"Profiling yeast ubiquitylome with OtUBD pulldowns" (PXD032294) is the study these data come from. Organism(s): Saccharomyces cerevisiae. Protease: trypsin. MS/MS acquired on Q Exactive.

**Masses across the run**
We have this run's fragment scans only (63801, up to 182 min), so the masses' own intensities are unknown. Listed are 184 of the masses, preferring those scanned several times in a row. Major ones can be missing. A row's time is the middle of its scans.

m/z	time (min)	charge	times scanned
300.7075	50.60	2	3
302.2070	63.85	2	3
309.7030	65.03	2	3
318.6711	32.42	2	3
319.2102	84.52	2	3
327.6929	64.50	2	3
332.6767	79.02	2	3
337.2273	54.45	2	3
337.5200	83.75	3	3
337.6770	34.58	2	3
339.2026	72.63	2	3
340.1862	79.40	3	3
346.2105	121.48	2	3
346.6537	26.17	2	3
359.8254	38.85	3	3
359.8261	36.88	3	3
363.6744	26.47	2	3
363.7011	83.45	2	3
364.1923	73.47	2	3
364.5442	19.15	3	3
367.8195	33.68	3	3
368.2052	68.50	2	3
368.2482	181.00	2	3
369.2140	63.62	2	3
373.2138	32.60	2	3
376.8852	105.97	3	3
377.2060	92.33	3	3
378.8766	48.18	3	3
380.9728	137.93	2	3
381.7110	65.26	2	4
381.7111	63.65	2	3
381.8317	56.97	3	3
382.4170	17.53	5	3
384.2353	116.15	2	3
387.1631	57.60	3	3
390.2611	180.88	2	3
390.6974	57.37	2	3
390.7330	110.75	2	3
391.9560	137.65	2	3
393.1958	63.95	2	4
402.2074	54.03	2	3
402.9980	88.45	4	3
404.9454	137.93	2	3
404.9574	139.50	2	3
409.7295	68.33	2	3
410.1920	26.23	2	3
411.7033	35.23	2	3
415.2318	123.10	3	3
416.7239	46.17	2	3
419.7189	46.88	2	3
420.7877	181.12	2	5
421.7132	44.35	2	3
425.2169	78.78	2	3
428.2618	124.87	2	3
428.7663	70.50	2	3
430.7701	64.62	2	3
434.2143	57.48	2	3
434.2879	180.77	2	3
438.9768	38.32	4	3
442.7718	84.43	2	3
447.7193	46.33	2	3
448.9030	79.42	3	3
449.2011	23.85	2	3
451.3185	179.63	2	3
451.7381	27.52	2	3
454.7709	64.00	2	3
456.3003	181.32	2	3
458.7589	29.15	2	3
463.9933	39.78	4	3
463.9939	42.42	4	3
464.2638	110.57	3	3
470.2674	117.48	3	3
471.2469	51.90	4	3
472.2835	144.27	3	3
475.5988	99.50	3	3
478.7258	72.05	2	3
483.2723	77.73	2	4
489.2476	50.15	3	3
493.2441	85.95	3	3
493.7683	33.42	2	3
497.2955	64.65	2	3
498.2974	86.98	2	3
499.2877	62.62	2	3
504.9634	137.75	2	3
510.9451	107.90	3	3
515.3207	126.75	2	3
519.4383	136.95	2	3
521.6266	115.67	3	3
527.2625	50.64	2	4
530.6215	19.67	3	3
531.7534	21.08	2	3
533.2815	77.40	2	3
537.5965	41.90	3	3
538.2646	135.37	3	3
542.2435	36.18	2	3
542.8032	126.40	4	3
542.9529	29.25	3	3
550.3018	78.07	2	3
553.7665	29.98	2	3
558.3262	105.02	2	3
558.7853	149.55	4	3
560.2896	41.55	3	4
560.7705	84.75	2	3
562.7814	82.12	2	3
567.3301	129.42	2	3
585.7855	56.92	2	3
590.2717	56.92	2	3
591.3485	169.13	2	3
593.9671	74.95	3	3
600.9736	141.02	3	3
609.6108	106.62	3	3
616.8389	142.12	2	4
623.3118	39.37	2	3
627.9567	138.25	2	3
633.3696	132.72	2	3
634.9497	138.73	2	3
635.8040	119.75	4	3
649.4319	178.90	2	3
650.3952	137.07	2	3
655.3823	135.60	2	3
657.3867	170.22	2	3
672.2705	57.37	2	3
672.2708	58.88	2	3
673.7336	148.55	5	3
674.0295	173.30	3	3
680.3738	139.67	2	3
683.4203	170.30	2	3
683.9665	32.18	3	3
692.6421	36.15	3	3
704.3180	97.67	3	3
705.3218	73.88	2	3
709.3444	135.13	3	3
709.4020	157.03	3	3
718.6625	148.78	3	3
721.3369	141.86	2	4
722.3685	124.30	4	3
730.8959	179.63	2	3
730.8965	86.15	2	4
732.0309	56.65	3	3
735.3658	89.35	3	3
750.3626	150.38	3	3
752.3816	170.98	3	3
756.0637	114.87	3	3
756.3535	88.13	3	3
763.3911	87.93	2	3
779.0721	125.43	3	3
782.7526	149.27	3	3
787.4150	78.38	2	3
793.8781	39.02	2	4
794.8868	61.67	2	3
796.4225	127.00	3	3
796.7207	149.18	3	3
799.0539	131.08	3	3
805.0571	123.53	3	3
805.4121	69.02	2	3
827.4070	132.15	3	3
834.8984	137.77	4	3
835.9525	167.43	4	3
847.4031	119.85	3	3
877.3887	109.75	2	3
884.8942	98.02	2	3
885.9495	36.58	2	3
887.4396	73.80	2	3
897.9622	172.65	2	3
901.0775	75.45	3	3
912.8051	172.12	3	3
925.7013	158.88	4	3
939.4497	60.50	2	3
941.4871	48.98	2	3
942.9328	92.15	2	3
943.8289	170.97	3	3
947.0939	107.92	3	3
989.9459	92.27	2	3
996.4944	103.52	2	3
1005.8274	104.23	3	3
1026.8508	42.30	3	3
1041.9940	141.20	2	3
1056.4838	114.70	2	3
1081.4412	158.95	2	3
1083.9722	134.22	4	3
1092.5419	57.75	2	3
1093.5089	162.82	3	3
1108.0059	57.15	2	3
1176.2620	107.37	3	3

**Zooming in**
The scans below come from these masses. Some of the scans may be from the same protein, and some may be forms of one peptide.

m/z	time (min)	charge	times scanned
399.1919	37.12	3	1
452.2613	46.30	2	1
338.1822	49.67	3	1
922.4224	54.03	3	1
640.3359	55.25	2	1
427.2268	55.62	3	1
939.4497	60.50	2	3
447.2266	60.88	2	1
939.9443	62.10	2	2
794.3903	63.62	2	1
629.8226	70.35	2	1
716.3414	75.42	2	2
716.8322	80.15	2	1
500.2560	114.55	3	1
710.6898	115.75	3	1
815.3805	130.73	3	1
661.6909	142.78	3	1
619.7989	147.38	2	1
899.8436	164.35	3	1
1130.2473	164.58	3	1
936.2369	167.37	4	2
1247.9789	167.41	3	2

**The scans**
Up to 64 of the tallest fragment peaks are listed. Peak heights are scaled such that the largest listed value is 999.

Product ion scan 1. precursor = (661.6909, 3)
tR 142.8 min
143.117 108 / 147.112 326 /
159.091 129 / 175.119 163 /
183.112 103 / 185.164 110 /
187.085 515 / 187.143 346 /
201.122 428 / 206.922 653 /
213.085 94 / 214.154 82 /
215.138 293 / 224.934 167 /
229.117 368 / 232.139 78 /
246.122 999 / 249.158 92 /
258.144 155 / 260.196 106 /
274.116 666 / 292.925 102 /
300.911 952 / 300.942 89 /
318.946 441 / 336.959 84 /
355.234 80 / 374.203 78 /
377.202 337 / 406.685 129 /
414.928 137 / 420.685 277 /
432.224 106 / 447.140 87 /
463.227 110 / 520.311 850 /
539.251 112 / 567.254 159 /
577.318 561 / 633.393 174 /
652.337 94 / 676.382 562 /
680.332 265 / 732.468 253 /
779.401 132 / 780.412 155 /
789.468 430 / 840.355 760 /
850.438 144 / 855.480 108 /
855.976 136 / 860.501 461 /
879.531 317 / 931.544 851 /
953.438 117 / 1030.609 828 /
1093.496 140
Ions assigned: a2+ = 246.122; y9+ = 931.544; y10+ = 1030.609; b7+ = 840.355; b2+ = 274.116; y6+ = 676.382; y5+ = 577.318; y8+ = 860.501; y7+ = 789.468; internal SL = 201.122; internal LT-CO = 187.143; y3+ = 377.202; y1+ = 147.112; internal LT = 215.138; b7++ = 420.685; y2-H2O+ = 258.144; y16++ iso1 = 855.976; immonium W = 159.091; b8+ = 953.438; y16++ = 855.480; internal SL-H2O = 183.112; internal IVAA = 355.234
Candidates:
  SWDGKEHIVAALVSLTEK [almost certain, 99%]
Source protein: Proteasome component ECM29 (ECM29, P38737)

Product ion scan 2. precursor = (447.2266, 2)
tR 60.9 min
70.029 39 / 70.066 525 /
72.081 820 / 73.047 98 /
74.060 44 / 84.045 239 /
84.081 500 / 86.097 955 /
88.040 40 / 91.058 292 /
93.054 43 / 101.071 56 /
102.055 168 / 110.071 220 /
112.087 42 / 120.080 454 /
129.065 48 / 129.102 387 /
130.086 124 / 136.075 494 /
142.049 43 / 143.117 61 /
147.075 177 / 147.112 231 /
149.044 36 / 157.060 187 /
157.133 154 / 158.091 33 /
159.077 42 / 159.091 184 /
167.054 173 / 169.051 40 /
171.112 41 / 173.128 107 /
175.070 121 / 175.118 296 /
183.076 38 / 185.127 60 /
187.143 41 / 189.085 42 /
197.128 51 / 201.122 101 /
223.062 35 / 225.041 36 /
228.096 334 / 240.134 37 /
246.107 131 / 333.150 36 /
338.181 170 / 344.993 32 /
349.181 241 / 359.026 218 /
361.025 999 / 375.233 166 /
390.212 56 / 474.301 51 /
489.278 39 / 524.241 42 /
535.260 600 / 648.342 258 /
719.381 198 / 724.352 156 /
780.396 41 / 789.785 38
Ions assigned: immonium L/I = 86.097; y4+ = 535.260; b3-H2O+ = 228.096; y1+ = 175.118; y5+ = 648.342; y3+ = 349.181; y6+ = 719.381; b2-H2O+ = 157.060; immonium W = 159.091; a2+ = 147.075; b3+ = 246.107; b2+ = 175.070; immonium R-NH3 = 112.087; y1-NH3+ = 158.091
Candidates:
  SSALWSSR [almost certain, 99%]
Source protein: Proteasome component ECM29 (ECM29, P38737)

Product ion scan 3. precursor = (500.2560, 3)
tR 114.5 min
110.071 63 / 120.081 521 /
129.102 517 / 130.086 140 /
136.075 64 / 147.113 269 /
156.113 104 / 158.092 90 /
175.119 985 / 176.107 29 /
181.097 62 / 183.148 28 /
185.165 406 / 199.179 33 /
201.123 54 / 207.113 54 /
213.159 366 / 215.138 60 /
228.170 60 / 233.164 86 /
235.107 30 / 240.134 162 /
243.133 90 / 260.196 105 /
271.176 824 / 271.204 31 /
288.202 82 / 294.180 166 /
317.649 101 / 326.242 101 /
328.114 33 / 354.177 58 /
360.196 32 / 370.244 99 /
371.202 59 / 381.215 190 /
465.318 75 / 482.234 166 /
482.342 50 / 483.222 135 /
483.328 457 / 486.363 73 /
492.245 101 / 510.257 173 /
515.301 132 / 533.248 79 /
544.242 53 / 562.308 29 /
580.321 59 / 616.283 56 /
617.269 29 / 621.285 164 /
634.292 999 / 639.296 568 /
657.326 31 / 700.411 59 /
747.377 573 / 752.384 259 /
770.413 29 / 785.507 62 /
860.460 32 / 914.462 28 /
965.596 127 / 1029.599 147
Ions assigned: b5+ = 634.292; b6+ = 747.377; y5+ = 639.296; immonium F = 120.081; y1-H2O+ = 129.102; y1+ = 147.113; y6+ = 752.384; y3+ = 381.215; y4+ = 510.257; y2+ = 294.180; y8-NH3++ = 482.234; y5-H2O+ = 621.285; y1-NH3+ = 130.086; b5++ = 317.649; y4-H2O+ = 492.245; internal IE = 243.133; internal NRFD = 533.248; internal IE-CO = 215.138; b5-H2O+ = 616.283; internal SF-CO = 207.113; b7+ = 860.460; internal SF = 235.107; b5-NH3+ = 617.269
Candidates:
  TNRFDIIEESFK [almost certain, 99%]
Source protein: Proteasome component ECM29 (ECM29, P38737)

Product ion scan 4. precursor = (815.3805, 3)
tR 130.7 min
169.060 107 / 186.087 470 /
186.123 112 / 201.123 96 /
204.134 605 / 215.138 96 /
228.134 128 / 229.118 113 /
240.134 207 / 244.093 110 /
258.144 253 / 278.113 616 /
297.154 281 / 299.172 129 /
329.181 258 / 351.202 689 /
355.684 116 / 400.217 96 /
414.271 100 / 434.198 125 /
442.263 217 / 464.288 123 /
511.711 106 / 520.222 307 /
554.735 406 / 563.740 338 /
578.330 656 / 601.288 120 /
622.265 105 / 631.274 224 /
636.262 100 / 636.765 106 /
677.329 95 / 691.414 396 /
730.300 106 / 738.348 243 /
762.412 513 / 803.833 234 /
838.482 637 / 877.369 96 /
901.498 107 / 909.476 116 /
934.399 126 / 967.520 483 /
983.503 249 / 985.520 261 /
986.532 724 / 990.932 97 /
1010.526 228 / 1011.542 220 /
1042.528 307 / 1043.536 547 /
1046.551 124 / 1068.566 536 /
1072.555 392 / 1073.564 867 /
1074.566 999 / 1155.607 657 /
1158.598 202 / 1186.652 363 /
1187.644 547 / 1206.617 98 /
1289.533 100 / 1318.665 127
Ions assigned: y3+ = 351.202; y10+ = 1155.607; y5+ = 578.330; y7+ = 838.482; y2+ = 204.134; y9+ = 1068.566; y8+ = 967.520; b10-H2O++ = 554.735; y6+ = 691.414; b10++ = 563.740; b9++ = 520.222; b6+ = 738.348; b14++ = 803.833; b2-NH3+ = 240.134; internal IN = 228.134; y11+ = 1318.665; b7++ = 434.198; y4+ = 464.288; b5+ = 601.288; y2-H2O+ = 186.123; b9-NH3++ = 511.711; b11-NH3++ = 636.765; b13-H2O++ = 730.300; b11-H2O++ = 636.262; b11+ = 1289.533; b17++ = 990.932; b15++ = 877.369
Candidates:
  KQEQSHEGDSYSTEFINLFGK [almost certain, 99%]
Source protein: Transcriptional activator of sulfur metabolism MET4 (MET4, P32389)

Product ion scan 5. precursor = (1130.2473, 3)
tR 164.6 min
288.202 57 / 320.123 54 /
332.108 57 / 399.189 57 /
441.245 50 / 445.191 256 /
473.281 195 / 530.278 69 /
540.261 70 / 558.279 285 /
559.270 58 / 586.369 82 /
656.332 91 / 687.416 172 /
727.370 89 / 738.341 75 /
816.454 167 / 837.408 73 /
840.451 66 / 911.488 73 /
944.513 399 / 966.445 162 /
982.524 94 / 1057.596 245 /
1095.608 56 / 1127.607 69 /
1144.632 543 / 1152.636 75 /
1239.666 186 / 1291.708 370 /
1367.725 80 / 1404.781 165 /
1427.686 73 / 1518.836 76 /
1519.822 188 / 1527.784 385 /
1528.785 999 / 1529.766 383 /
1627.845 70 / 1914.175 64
Ions assigned: y10+ = 1144.632; y8+ = 944.513; y11+ = 1291.708; b5+ = 558.279; b4+ = 445.191; y9+ = 1057.596; y4+ = 473.281; y6+ = 687.416; y7+ = 816.454; y12+ = 1404.781; y5+ = 586.369; y13+ = 1518.836; b5-H2O+ = 540.261; y10-NH3+ = 1127.607; a5+ = 530.278; internal SED = 332.108; y2+ = 288.202
Candidates:
  LSEDIIPKPNDGEVESFNLFSLQETINALR [highly likely, 90%]
Source protein: Uncharacterized protein YJR142W (YJR142W, P47173)

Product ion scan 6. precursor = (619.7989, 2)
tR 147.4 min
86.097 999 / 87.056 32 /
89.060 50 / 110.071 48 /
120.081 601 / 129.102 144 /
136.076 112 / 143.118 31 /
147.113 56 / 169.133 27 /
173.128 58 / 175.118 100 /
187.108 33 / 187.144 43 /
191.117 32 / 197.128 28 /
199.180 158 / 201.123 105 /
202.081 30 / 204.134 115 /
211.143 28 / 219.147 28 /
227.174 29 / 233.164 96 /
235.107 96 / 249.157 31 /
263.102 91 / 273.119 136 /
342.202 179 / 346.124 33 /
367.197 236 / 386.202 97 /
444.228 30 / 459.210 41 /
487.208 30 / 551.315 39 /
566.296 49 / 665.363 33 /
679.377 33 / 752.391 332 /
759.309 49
Ions assigned: immonium L/I = 86.097; y7+ = 752.391; y3+ = 367.197; internal LI-CO = 199.180; y1-H2O+ = 129.102; internal SNA = 273.119; y2+ = 204.134; immonium Y = 136.076; internal IS = 201.123; internal ISNA = 386.202; internal IS-CO = 173.128; y1+ = 147.113; b7+ = 759.309; a4+ = 459.210; y5+ = 551.315; y6+ = 665.363; y2-NH3+ = 187.108; a3+ = 346.124; immonium N = 87.056; internal SN = 202.081; b4+ = 487.208; internal LI = 227.174
Candidates:
  [Gln->pyro-Glu]-QC[Methylthio]LISNAIYGK [almost certain, 99%]
Source protein: Proteasome component ECM29 (ECM29, P38737)

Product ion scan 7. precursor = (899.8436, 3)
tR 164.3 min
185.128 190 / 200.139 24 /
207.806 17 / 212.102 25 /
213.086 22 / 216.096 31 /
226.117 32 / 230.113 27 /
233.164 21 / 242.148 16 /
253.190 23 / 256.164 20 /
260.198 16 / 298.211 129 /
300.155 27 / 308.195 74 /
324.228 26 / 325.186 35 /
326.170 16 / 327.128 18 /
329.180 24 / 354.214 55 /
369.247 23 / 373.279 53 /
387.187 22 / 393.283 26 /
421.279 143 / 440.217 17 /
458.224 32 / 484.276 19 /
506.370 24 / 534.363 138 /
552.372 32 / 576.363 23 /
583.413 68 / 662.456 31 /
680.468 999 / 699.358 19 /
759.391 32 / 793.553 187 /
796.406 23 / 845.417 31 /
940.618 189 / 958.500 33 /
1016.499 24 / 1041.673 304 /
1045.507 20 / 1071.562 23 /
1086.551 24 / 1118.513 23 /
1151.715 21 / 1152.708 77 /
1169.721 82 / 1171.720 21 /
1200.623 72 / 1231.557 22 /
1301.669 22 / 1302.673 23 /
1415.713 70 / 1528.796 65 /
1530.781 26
Ions assigned: y6+ = 680.468; y9+ = 1041.673; b2+ = 185.128; y8+ = 940.618; y7+ = 793.553; internal LPPL = 421.279; internal PPLLL = 534.363; b3+ = 298.211; y10+ = 1169.721; y10-NH3+ = 1152.708; internal LPP = 308.195; b11+ = 1200.623; b13+ = 1415.713; y5+ = 583.413; b14+ = 1528.796; internal PQK = 354.214; y3+ = 373.279; internal ETNL = 458.224; internal PQ = 226.117; internal TN = 216.096; internal QT = 230.113; internal IAD = 300.155; internal PLL = 324.228; internal QT-H2O = 212.102; internal TNL = 329.180; b12+ iso1 = 1302.673; b4+ = 369.247; y10-H2O++ = 576.363; b12+ = 1301.669; internal IADS = 387.187; y10-H2O+ = 1151.715; internal AIA = 256.164; b13-H2O++ = 699.358; b5+ = 484.276; internal LQ = 242.148; y2+ = 260.198
Candidates:
  LAIADSPQKFETNLQTFLPPLLLK [almost certain, 99%]
Source protein: Proteasome component ECM29 (ECM29, P38737)

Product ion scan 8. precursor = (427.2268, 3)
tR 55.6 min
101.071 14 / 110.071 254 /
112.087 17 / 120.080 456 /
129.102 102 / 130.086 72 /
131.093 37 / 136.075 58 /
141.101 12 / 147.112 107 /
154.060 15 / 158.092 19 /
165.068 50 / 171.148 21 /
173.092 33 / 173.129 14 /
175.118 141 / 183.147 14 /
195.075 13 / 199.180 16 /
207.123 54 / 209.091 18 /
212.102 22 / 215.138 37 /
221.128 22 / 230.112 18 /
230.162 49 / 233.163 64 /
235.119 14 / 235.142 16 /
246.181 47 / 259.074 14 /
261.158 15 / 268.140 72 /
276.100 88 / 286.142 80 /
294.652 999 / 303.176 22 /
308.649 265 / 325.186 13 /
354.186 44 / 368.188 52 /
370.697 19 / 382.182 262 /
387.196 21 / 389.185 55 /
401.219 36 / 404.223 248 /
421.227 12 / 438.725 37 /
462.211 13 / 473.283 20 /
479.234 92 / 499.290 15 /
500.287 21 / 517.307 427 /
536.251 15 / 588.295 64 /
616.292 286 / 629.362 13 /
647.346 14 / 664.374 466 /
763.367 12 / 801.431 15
Ions assigned: y5+ = 664.374; immonium F = 120.080; y4+ = 517.307; b5+ = 616.292; b5++ = 308.649; b3+ = 382.182; immonium H = 110.071; y3+ = 404.223; y1+ = 175.118; b4+ = 479.234; b2+ = 268.140; internal FL-CO = 233.163; a5+ = 588.295; internal PH-CO = 207.123; a3+ = 354.186; internal LT = 215.138; b7++ = 438.725; y6++ = 401.219; internal NP = 212.102; y2+ = 303.176; y3-NH3+ = 387.196; y1-NH3+ = 158.092; internal TQ = 230.112; immonium R-NH3 = 112.087; internal FL = 261.158; y6+ = 801.431; internal PH = 235.119; y5-NH3+ = 647.346; immonium Q = 101.071; b4-NH3+ = 462.211; b6+ = 763.367
Candidates:
  [Gln->pyro-Glu]-QRNPHFLTQR [almost certain, 99%]
Source protein: Transcriptional activator of sulfur metabolism MET4 (MET4, P32389)

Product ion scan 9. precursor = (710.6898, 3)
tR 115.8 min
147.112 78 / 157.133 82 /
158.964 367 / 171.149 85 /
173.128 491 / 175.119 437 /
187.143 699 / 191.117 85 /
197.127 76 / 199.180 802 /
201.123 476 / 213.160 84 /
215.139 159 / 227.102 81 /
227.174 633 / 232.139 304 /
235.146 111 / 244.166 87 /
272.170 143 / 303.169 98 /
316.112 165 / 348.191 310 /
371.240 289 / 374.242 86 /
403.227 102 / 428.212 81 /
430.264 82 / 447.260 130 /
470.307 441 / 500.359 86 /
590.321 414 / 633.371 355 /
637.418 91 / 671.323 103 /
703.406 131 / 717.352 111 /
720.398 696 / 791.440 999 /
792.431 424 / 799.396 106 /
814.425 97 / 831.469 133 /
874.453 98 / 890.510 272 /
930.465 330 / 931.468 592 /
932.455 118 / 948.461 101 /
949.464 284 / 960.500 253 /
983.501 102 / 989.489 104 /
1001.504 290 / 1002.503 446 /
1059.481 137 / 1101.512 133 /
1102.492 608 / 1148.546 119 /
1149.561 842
Ions assigned: y7+ = 791.440; y6+ = 720.398; y4+ = 470.307; y1+ = 175.119; y5+ = 633.371; y3+ = 371.240; y8+ = 890.510; y2+ = 272.170; b10-H2O+ = 1059.481; a2+ = 157.133
Candidates:
  IAQSQTM[Oxidation]AETYVASYVVPR [highly likely, 90%]
Source protein: Proteasome component ECM29 (ECM29, P38737)

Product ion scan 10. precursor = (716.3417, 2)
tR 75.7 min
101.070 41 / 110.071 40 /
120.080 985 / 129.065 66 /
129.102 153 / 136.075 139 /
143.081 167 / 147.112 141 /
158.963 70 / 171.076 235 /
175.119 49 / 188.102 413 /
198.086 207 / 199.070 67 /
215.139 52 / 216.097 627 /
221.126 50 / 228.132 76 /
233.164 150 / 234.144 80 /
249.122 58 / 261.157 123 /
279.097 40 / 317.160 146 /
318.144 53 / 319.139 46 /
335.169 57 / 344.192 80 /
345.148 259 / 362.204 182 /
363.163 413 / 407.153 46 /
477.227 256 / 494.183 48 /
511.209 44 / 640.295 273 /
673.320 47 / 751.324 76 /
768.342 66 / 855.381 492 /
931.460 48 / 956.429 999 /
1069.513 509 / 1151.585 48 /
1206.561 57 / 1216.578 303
Ions assigned: y8+ = 956.429; immonium F = 120.080; b2+ = 216.097; y9+ = 1069.513; y7+ = 855.381; a2+ = 188.102; b3+ = 363.163; y10+ = 1216.578; y5+ = 640.295; y4+ = 477.227; b2-H2O+ = 198.086; y3+ = 362.204; y1-H2O+ = 129.102; internal FL-CO = 233.164; y1+ = 147.112; immonium Y = 136.075; internal FL = 261.157; y2+ = 234.144; y3-H2O+ = 344.192; y6-NH3+ = 751.324; b2-NH3+ = 199.070; y6+ = 768.342; internal TF = 249.122; a3+ = 335.169; internal LT = 215.139; internal TF-CO = 221.126; internal SQYD = 494.183; internal QYD = 407.153; immonium Q = 101.070; internal YD = 279.097
Candidates:
  NTFLTSQYDQSK [almost certain, 99%]
Source protein: Transcriptional activator of sulfur metabolism MET4 (MET4, P32389)

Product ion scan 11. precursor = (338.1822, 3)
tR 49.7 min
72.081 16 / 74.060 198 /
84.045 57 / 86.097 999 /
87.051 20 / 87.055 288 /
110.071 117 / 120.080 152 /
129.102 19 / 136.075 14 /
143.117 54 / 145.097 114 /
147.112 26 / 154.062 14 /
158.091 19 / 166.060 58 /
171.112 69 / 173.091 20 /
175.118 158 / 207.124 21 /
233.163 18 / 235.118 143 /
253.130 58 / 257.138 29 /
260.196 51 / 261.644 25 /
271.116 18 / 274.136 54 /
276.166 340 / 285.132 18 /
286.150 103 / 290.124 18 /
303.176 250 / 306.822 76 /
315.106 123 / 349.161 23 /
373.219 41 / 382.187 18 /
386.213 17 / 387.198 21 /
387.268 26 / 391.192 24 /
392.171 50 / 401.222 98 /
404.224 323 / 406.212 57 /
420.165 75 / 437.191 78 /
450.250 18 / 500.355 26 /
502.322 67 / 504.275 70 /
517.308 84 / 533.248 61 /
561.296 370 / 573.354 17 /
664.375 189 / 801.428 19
Relative to scan 8, this peptide measures about 267.13 Da lighter. Recurring here: scan 8's y1+, y2+, y3+, y4+, y5+, y6+ and y6++. Moved by the same mass: that scan's b5+ to 349.161 (b3+ here).
Ions assigned: immonium L/I = 86.097; y3+ = 404.224; a1+ = 87.055; y2+ = 303.176; immonium T = 74.060; y5+ = 664.375; y1+ = 175.118; immonium F = 120.080; internal PH = 235.118; immonium H = 110.071; y2-NH3+ = 286.150; y6++ = 401.222; y4+ = 517.308; immonium Q-NH3 = 84.045; internal HF-CO = 257.138; b3+ = 349.161; y3-NH3+ = 387.198; internal PH-CO = 207.124; y6+ = 801.428; y1-NH3+ = 158.091; internal PHF = 382.187; internal HF = 285.132; y3-H2O+ = 386.213
Candidates:
  NPHFLTQR [almost certain, 99%]
Source protein: Transcriptional activator of sulfur metabolism MET4 (MET4, P32389)

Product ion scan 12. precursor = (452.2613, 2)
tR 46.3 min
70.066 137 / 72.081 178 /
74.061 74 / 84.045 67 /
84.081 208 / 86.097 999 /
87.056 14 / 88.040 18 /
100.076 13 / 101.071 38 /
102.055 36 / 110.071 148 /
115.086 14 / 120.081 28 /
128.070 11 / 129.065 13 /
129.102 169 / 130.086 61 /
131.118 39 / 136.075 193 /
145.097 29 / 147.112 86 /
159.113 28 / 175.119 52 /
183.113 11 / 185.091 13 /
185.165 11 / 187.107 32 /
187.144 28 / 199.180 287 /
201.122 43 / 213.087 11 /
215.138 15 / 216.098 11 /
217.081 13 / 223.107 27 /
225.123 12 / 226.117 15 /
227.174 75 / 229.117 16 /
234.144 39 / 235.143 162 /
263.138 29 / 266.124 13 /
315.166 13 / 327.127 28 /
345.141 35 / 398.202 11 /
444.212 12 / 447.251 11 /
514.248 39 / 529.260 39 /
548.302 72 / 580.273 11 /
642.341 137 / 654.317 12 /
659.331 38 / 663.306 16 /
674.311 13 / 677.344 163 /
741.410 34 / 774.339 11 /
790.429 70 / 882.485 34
Ions assigned: immonium L/I = 86.097; a2+ = 199.180; immonium K-NH3 = 84.081; immonium V = 72.081; y1-H2O+ = 129.102; y6+ = 677.344; y1+ = 147.112; b2+ = 227.174; immonium T = 74.061; y5+ = 548.302; y7+ = 790.429; immonium E-H2O = 84.045; y1-NH3+ = 130.086; y2+ = 234.144; y6-H2O+ = 659.331; immonium E = 102.055; internal ETN = 345.141; internal VS = 187.107; internal ETN-H2O = 327.127; internal VS-CO = 159.113; immonium N = 87.056; internal TNV = 315.166; internal TN = 216.098; y4+ = 447.251
Candidates:
  LLETNVSK [almost certain, 99%]
Source protein: Proteasome component ECM29 (ECM29, P38737)

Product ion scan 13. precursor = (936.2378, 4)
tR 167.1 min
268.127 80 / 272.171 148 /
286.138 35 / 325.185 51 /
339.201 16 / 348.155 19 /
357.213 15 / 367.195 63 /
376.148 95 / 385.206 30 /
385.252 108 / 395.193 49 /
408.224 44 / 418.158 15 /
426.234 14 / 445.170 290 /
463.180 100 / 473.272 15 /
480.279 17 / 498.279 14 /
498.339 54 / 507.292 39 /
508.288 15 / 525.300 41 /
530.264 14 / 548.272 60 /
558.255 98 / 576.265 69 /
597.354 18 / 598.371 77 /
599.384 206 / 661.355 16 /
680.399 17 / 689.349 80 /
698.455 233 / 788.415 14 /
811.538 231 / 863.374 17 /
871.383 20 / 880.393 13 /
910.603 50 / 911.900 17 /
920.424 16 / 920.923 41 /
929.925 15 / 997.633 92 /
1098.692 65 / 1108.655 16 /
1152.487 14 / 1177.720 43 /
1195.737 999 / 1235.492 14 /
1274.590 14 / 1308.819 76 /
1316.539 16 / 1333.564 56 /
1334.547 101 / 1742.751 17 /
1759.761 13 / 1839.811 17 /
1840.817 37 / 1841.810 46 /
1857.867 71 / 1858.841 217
Ions assigned: y11+ = 1195.737; y6+ = 698.455; y7+ = 811.538; b18+ = 1858.841; y5+ = 599.384; y2+ = 272.171; y3+ = 385.252; b13+ = 1334.547; internal PDYS = 463.180; internal PDY = 376.148; y9+ = 997.633; internal PDYSII = 689.349; internal PTS-H2O = 268.127; y11++ = 598.371; y12+ = 1308.819; internal PDYSI = 576.265; y10+ = 1098.692; y4+ = 498.339; internal PNI = 325.185; y8+ = 910.603; b18-NH3+ = 1841.810; y11-H2O+ = 1177.720; internal PNITV = 525.300; b18-H2O++ = 920.923; b18-H2O+ = 1840.817; internal PTS = 286.138; internal PTSV = 385.206; b17-H2O++ = 871.383; b17-NH3+ = 1742.751; b13-H2O+ = 1316.539; b18++ = 929.925; b22-NH3++ = 1152.487; internal PNIT = 426.234; b17+ = 1759.761; b17++ = 880.393
Candidates:
  VDSNSDN[Deamidated]NSSNKAPNITVPDYSIIPTSVLVTLLPR [less likely, 20%]
  VDSNSDNN[Deamidated]SSNKAPNITVPDYSIIPTSVLVTLLPR [less likely, 20%]
  VDSN[Deamidated]SDNNSSNKAPNITVPDYSIIPTSVLVTLLPR [less likely, 20%]
  VDSNSDNNSSN[Deamidated]KAPNITVPDYSIIPTSVLVTLLPR [less likely, 20%]
  something else [less likely, 20%]
The fragments leave the site open.
Source protein: Transcriptional activator of sulfur metabolism MET4 (MET4, P32389), if the peptide is right

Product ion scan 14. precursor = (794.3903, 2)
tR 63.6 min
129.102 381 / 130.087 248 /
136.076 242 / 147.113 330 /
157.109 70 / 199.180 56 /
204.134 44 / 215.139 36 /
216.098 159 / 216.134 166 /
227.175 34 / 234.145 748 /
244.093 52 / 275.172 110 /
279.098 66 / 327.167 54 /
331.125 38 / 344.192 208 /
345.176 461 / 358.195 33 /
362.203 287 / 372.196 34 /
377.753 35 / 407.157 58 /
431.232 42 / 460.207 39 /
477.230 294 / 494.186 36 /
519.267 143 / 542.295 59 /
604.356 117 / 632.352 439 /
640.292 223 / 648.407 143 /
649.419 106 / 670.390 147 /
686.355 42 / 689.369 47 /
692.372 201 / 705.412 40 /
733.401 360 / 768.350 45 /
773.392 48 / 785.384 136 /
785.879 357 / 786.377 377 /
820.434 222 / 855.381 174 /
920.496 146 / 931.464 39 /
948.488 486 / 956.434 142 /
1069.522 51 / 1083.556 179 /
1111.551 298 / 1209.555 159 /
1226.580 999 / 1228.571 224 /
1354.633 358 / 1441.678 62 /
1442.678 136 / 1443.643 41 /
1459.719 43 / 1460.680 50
Relative to scan 10, the neutral mass is about 156.10 Da heavier. The peaks in common include that scan's y2+, y3+, y4+, y5+, y6+, y7+, y8+ and y9+. Shifted by that mass: scan 10's b2+ to 372.196 (b3+ here), b3+ to 519.267 (b4+ here).
Ions assigned: b10+ = 1226.580; y2+ = 234.145; b8+ = 948.488; y3-NH3+ = 345.176; b5+ = 632.352; y1-H2O+ = 129.102; p-NH3++ iso1 = 786.377; b6+ = 733.401; b11+ = 1354.633; p-NH3++ = 785.879; y1+ = 147.113; b9+ = 1111.551; y4+ = 477.230; y3+ = 362.203; y1-NH3+ = 130.087; immonium Y = 136.076; y5+ = 640.292; b7+ = 820.434; y3-H2O+ = 344.192; a9+ = 1083.556; y7+ = 855.381; y2-H2O+ = 216.134; internal NT = 216.098; b10-NH3+ = 1209.555; a8+ = 920.496; b4+ = 519.267; y8+ = 956.434; p-H2O++ = 785.384; a5+ = 604.356; internal YD = 279.098; b12+ = 1441.678; internal QYD = 407.157; internal DQ = 244.093; y9+ = 1069.522; y6+ = 768.350; b8-NH3+ = 931.464; y4-NH3+ = 460.207; internal DQS = 331.125; internal LT = 215.139; internal SQYD = 494.186; b3+ = 372.196; b6-H2O++ = 358.195
Candidates:
  RNTFLTSQYDQSK [almost certain, 99%]
Source protein: Transcriptional activator of sulfur metabolism MET4 (MET4, P32389)

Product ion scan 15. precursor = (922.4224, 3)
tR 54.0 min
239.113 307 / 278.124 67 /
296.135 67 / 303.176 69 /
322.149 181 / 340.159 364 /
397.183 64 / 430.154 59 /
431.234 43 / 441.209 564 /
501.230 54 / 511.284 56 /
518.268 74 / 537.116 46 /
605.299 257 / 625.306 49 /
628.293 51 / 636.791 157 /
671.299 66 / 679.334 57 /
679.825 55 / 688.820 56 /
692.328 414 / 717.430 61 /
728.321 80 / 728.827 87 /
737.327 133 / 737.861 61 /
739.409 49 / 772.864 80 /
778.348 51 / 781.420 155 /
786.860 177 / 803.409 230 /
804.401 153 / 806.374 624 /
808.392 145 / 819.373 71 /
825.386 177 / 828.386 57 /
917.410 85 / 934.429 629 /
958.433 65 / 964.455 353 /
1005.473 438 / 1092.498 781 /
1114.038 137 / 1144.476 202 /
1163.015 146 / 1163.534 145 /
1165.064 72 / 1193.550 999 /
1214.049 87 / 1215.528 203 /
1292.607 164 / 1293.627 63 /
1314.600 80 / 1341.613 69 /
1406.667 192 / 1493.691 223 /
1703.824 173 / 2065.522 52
Ions assigned: y11+ = 1193.550; y10+ = 1092.498; y8+ = 934.429; y7+ = 806.374; b4+ = 441.209; y9+ = 1005.473; y6+ = 692.328; b3+ = 340.159; b9-H3PO4+ = 964.455; internal TH = 239.113; y5+ = 605.299; y14+ = 1493.691; y13+ = 1406.667; b3-H2O+ = 322.149; b14++ = 786.860; y16+ = 1703.824; y12+ = 1292.607; b11++ = 636.791; y21++ = 1163.015; b7+ = 808.392; y21-H3PO4++ = 1114.038; b13++ = 737.327; b13-H2O++ iso1 = 728.827; y8-NH3+ = 917.410; b13-H2O++ = 728.321; y4+ = 518.268; b12-H2O+ = 1341.613; y2+ = 303.176; b12-H2O++ = 671.299; b14-H3PO4++ = 737.861; b15-H2O++ = 828.386; internal PLSNV = 511.284; b14-NH3++ = 778.348; y3+ = 431.234
Candidates:
  TTHTPNRSS[Phospho]PLSNVTSAQNSSSQQR [more likely than not, 75%]
  TTHTPNRS[Phospho]SPLSNVTSAQNSSSQQR [less likely, 25%]
The fragments leave the site open.
Source protein: Transcriptional activator of sulfur metabolism MET4 (MET4, P32389)

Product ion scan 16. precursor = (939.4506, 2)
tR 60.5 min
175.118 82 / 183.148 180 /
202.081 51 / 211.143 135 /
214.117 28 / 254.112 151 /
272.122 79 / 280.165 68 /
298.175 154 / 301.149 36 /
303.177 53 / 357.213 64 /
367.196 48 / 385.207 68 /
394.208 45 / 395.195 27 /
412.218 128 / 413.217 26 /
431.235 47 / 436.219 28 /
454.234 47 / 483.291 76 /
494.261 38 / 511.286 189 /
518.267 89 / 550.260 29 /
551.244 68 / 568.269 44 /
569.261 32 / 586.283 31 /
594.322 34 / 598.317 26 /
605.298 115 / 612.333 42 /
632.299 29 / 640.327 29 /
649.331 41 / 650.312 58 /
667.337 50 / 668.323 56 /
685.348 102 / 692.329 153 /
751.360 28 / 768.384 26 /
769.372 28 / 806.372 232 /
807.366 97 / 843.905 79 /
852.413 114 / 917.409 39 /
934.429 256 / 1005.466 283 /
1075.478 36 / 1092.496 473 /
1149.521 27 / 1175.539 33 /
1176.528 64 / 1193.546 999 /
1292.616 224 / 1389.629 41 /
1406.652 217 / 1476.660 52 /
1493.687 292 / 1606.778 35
Ions assigned: y11+ = 1193.546; y10+ = 1092.496; y14+ = 1493.687; y9+ = 1005.466; y8+ = 934.429; y7+ = 806.372; y12+ = 1292.616; y13+ = 1406.652; internal PLSNV = 511.286; internal PL-CO = 183.148; internal SPL = 298.175; y6+ = 692.329; b3-H2O+ = 254.112; internal PL = 211.143; internal PLSN = 412.218; y5+ = 605.298; y16++ = 852.413; b7+ = 685.348; y4+ = 518.267; y1+ = 175.118; y16-NH3++ = 843.905; b3+ = 272.122; b4+ = 385.207; internal SPL-H2O = 280.165; a4+ = 357.213; y11-NH3+ = 1176.528; b7-NH3+ = 668.323; y2+ = 303.177; y14-NH3+ = 1476.660; internal SN = 202.081; b7-H2O+ = 667.337; b4-H2O+ = 367.196; y3+ = 431.235; b6-H2O+ = 568.269; internal PLSNVT = 612.333; y13-NH3+ = 1389.629; y8-NH3+ = 917.409; internal SNV = 301.149; y10-NH3+ = 1075.478; y15+ = 1606.778; y11-H2O+ = 1175.539; b6+ = 586.283; b8-NH3+ = 769.372; internal NV = 214.117; b8-H2O+ = 768.384
Candidates:
  SSPLSNVTSAQNSSSQQR [almost certain, 99%]
Source protein: Transcriptional activator of sulfur metabolism MET4 (MET4, P32389)

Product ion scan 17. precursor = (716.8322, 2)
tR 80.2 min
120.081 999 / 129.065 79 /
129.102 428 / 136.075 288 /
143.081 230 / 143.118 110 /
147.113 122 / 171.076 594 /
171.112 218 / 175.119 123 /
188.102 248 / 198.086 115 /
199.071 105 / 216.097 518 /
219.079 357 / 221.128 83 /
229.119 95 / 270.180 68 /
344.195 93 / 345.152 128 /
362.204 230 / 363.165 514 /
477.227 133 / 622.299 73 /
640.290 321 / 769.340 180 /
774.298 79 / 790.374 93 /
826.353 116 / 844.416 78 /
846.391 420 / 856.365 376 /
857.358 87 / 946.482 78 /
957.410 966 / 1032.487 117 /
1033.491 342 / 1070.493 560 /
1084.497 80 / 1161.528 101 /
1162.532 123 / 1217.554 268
Against scan 10, this peptide measures about 0.98 Da heavier. Recurring here: scan 10's b2+, b3+, y1+, y3+, y4+ and y5+. Moved by the same mass: that scan's y6+ to 769.340, y7+ to 856.365, y8+ to 957.410, y9+ to 1070.493, y10+ to 1217.554.
Ions assigned: immonium F = 120.081; y8+ = 957.410; y9+ = 1070.493; b2+ = 216.097; b3+ = 363.165; y1-H2O+ = 129.102; y7+ = 856.365; y5+ = 640.290; immonium Y = 136.075; y10+ = 1217.554; a2+ = 188.102; y3+ = 362.204; y6+ = 769.340; y4+ = 477.227; b3-H2O+ = 345.152; y1+ = 147.113; b2-H2O+ = 198.086; b2-NH3+ = 199.071; y3-H2O+ = 344.195
Candidates:
  NTFLTSQ[Deamidated]YDQSK [almost certain, 99%]
Source protein: Transcriptional activator of sulfur metabolism MET4 (MET4, P32389)

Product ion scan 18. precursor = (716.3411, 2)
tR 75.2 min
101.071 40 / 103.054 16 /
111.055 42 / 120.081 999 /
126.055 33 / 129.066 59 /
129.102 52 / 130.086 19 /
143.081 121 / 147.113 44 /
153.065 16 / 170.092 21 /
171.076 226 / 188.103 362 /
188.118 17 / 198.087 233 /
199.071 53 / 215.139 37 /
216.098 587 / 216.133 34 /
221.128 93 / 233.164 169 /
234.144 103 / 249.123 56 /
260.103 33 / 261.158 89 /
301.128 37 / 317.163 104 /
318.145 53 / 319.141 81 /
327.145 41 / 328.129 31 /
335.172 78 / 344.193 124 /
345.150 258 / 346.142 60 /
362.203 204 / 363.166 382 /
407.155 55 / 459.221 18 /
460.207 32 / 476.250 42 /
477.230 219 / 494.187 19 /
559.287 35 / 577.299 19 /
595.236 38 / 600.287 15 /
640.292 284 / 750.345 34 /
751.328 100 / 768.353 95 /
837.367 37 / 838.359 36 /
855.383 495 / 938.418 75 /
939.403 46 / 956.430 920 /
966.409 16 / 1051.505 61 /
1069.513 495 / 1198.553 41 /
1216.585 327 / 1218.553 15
Same precursor as scan 10. The peaks in common include scan 10's y3+, y4+, y5+, y6+, y7+, y8+, y9+ and y10+.
Ions assigned: immonium F = 120.081; y8+ = 956.430; b2+ = 216.098; y7+ = 855.383; y9+ = 1069.513; b3+ = 363.166; a2+ = 188.103; y10+ = 1216.585; y5+ = 640.292; b2-H2O+ = 198.087; y4+ = 477.230; y3+ = 362.203; internal FL-CO = 233.164; y3-H2O+ = 344.193; y2+ = 234.144; y6-NH3+ = 751.328; y6+ = 768.353; internal TF-CO = 221.128; internal FL = 261.158; a3+ = 335.172; b8-NH3+ = 938.418; y9-H2O+ = 1051.505; b3-NH3+ = 346.142; internal TF = 249.123; internal QYD = 407.155; b2-NH3+ = 199.071; y1-H2O+ = 129.102; y8-NH3+ = 939.403; y1+ = 147.113; b4+ = 476.250; immonium Q = 101.071; internal LT = 215.139; y7-H2O+ = 837.367; y7-NH3+ = 838.359; b5-H2O+ = 559.287; y6-H2O+ = 750.345; y2-H2O+ = 216.133; y4-NH3+ = 460.207; y1-NH3+ = 130.086; internal SQYD = 494.187; b5+ = 577.299; b4-NH3+ = 459.221; y10-NH3++ = 600.287
Candidates:
  NTFLTSQYDQSK [almost certain, 99%]
Source protein: Transcriptional activator of sulfur metabolism MET4 (MET4, P32389)

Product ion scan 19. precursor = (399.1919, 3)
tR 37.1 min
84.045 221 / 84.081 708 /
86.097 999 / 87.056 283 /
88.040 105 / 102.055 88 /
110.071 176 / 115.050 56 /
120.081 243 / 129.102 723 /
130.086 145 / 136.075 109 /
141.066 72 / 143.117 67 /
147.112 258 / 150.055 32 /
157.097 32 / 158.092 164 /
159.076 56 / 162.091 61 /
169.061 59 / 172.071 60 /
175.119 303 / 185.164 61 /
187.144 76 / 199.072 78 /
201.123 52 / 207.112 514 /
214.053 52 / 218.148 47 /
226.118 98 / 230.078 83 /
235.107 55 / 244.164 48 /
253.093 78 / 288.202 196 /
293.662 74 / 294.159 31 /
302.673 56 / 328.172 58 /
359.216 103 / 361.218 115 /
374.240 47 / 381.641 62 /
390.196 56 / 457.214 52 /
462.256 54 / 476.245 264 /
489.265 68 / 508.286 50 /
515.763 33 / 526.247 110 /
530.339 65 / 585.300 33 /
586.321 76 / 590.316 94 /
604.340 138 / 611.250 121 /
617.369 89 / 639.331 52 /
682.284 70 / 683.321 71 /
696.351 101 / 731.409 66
Ions assigned: immonium L/I = 86.097; immonium K-NH3 = 84.081; y1+ = 175.119; y4+ = 476.245; y1-NH3+ = 158.092; y5+ = 604.340; y3+ = 361.218; immonium D = 88.040; y6++ = 359.216; y5++ = 302.673; y5-NH3++ = 294.159
Candidates:
  TM[Oxidation]DDIKDSVR [almost certain, 99%]
Source protein: Proteasome component ECM29 (ECM29, P38737)

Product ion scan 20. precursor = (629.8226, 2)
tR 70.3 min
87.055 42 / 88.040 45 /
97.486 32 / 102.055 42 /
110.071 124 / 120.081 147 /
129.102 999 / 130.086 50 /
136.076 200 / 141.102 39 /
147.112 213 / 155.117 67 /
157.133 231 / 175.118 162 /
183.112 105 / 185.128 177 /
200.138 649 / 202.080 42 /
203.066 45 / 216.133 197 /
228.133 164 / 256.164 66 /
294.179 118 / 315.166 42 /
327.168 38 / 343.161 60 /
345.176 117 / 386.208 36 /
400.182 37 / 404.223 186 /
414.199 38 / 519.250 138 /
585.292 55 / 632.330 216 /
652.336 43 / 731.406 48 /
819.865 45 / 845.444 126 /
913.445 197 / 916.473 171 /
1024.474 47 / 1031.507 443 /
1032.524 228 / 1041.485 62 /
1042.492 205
Ions assigned: a2+ = 200.138; y9+ = 1031.507; y5+ = 632.330; y3+ = 404.223; y8+ = 916.473; b2+ = 228.133; y1+ = 175.118; y4+ = 519.250; y7+ = 845.444; b3+ = 343.161; y6+ = 731.406; immonium D = 88.040; a1+ = 87.055; a3+ = 315.166; b4+ = 414.199; internal DANV = 400.182
Candidates:
  NIDANVIDTQR [almost certain, 99%]
Source protein: Proteasome component ECM29 (ECM29, P38737)

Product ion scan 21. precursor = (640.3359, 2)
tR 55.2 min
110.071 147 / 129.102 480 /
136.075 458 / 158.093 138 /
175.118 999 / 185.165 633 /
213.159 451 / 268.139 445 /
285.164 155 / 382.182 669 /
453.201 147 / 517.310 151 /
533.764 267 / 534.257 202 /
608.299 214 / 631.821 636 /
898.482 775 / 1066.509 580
The same neutral mass as scan 8, in a different charge state and at about the same time. The peaks in common include that scan's b2+, b3+, y1+ and y4+.
Ions assigned: y1+ = 175.118; y7+ = 898.482; b3+ = 382.182; p-NH3++ = 631.821; b2+ = 268.139; y2-H2O+ = 285.164; y4+ = 517.310; immonium H = 110.071; y1-NH3+ = 158.093
Candidates:
  [Gln->pyro-Glu]-QRNPHFLTQR [highly likely, 90%]
Source protein: Transcriptional activator of sulfur metabolism MET4 (MET4, P32389)

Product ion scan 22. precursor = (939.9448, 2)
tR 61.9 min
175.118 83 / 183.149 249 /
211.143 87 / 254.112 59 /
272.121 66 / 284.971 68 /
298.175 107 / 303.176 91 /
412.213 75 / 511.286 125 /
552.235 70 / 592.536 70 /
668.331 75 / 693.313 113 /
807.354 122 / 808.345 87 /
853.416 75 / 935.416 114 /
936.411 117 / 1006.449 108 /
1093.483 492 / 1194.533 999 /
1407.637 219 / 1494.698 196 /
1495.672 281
Relative to scan 16, the neutral mass is about 0.99 Da heavier. Recurring here: that scan's b3+, y1+ and y2+. Moved by the same mass: scan 16's y6+ to 693.313, y7+ to 807.354, y8+ to 935.416, y9+ to 1006.449, y10+ to 1093.483.
Ions assigned: y11+ = 1194.533; y10+ = 1093.483; internal PL-CO = 183.149; y13+ = 1407.637; internal PLSNV = 511.286; y7+ = 807.354; y8+ iso1 = 936.411; y8+ = 935.416; y6+ = 693.313; y9+ = 1006.449; internal SPL = 298.175; y2+ = 303.176; internal PL = 211.143; y1+ = 175.118; b3+ = 272.121; b3-H2O+ = 254.112
Candidates:
  SSPLSNVTSAQNSSSQ[Deamidated]QR [more likely than not, 75%]
  SSPLSNVTSAQN[Deamidated]SSSQQR [less likely, 10%]
  SSPLSNVTSAQNSSSQQ[Deamidated]R [less likely, 10%]
The fragments leave the site open.
Source protein: Transcriptional activator of sulfur metabolism MET4 (MET4, P32389)

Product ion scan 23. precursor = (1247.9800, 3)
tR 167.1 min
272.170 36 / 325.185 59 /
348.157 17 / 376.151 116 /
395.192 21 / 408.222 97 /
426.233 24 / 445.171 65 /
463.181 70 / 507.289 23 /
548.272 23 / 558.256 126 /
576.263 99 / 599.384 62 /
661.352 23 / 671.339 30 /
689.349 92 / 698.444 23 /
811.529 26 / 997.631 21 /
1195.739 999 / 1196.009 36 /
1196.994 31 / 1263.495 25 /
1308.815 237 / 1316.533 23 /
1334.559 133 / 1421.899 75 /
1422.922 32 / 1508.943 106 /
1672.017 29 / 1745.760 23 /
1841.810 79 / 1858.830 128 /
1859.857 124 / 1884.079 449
Ions assigned: y11+ = 1195.739; y17+ = 1884.079; y12+ = 1308.815; b13+ = 1334.559; b18+ = 1858.830; internal PDY = 376.151; y14+ = 1508.943; internal PDYSI = 576.263; internal PDYSII = 689.349; b18-NH3+ = 1841.810; y13+ = 1421.899; internal PDYS = 463.181; y5+ = 599.384; internal PNI = 325.185; y2+ = 272.170; y15+ = 1672.017; y7+ = 811.529; b12+ = 1263.495; internal PNIT = 426.233; b13-H2O+ = 1316.533; y6+ = 698.444; y9+ = 997.631
Candidates:
  VDSNSDN[Deamidated]NSSNKAPNITVPDYSIIPTSVLVTLLPR [less likely, 20%]
  VDSNSDNN[Deamidated]SSNKAPNITVPDYSIIPTSVLVTLLPR [less likely, 20%]
  VDSN[Deamidated]SDNNSSNKAPNITVPDYSIIPTSVLVTLLPR [less likely, 20%]
  VDSNSDNNSSN[Deamidated]KAPNITVPDYSIIPTSVLVTLLPR [less likely, 20%]
  something else [less likely, 20%]
The fragments leave the site open.
Source protein: Transcriptional activator of sulfur metabolism MET4 (MET4, P32389)

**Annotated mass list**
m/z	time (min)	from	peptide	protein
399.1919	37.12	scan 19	TM[Oxidation]DDIKDSVR	ECM29
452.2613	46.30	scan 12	LLETNVSK	ECM29
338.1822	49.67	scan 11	NPHFLTQR	MET4
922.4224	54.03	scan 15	TTHTPNRSS[Phospho]PLSNVTSAQNSSSQQR (site uncertain)	MET4
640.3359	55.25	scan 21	[Gln->pyro-Glu]-QRNPHFLTQR	MET4
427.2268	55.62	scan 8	[Gln->pyro-Glu]-QRNPHFLTQR	MET4
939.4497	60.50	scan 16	SSPLSNVTSAQNSSSQQR	MET4
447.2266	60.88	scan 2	SSALWSSR	ECM29
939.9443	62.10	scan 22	SSPLSNVTSAQNSSSQ[Deamidated]QR (site uncertain)	MET4
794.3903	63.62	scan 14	RNTFLTSQYDQSK	MET4
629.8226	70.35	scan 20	NIDANVIDTQR	ECM29
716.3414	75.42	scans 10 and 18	NTFLTSQYDQSK	MET4
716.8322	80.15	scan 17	NTFLTSQ[Deamidated]YDQSK	MET4
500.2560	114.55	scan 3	TNRFDIIEESFK	ECM29
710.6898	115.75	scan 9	IAQSQTM[Oxidation]AETYVASYVVPR	ECM29
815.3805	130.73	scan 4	KQEQSHEGDSYSTEFINLFGK	MET4
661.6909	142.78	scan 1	SWDGKEHIVAALVSLTEK	ECM29
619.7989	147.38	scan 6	[Gln->pyro-Glu]-QC[Methylthio]LISNAIYGK	ECM29
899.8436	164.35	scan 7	LAIADSPQKFETNLQTFLPPLLLK	ECM29
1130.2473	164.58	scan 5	LSEDIIPKPNDGEVESFNLFSLQETINALR	YJR142W
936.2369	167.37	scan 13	VDSNSDN[Deamidated]NSSNKAPNITVPDYSIIPTSVLVTLLPR (only a guess)	MET4, if the peptide is right
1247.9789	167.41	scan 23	VDSNSDN[Deamidated]NSSNKAPNITVPDYSIIPTSVLVTLLPR (site uncertain)	MET4

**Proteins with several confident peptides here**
- Scans 1, 2, 3, 6, 7, 9, 12, 19 and 20: 9 peptides of Proteasome component ECM29 (ECM29, P38737). These scans cover residues 21-44, 543-554, 624-634, 773-791, 893-900, 1105-1112, 1232-1241, 1347-1357 and 1603-1620 of its 1868 residues.
- Scans 4, 8, 10, 11, 14, 15, 16, 17, 18, 21, 22 and 23: 8 peptides of Transcriptional activator of sulfur metabolism MET4 (MET4, P32389). These scans cover residues 2-22, 194-216, 299-323 and 330-364 of its 672 residues. Scan 13 may belong here too.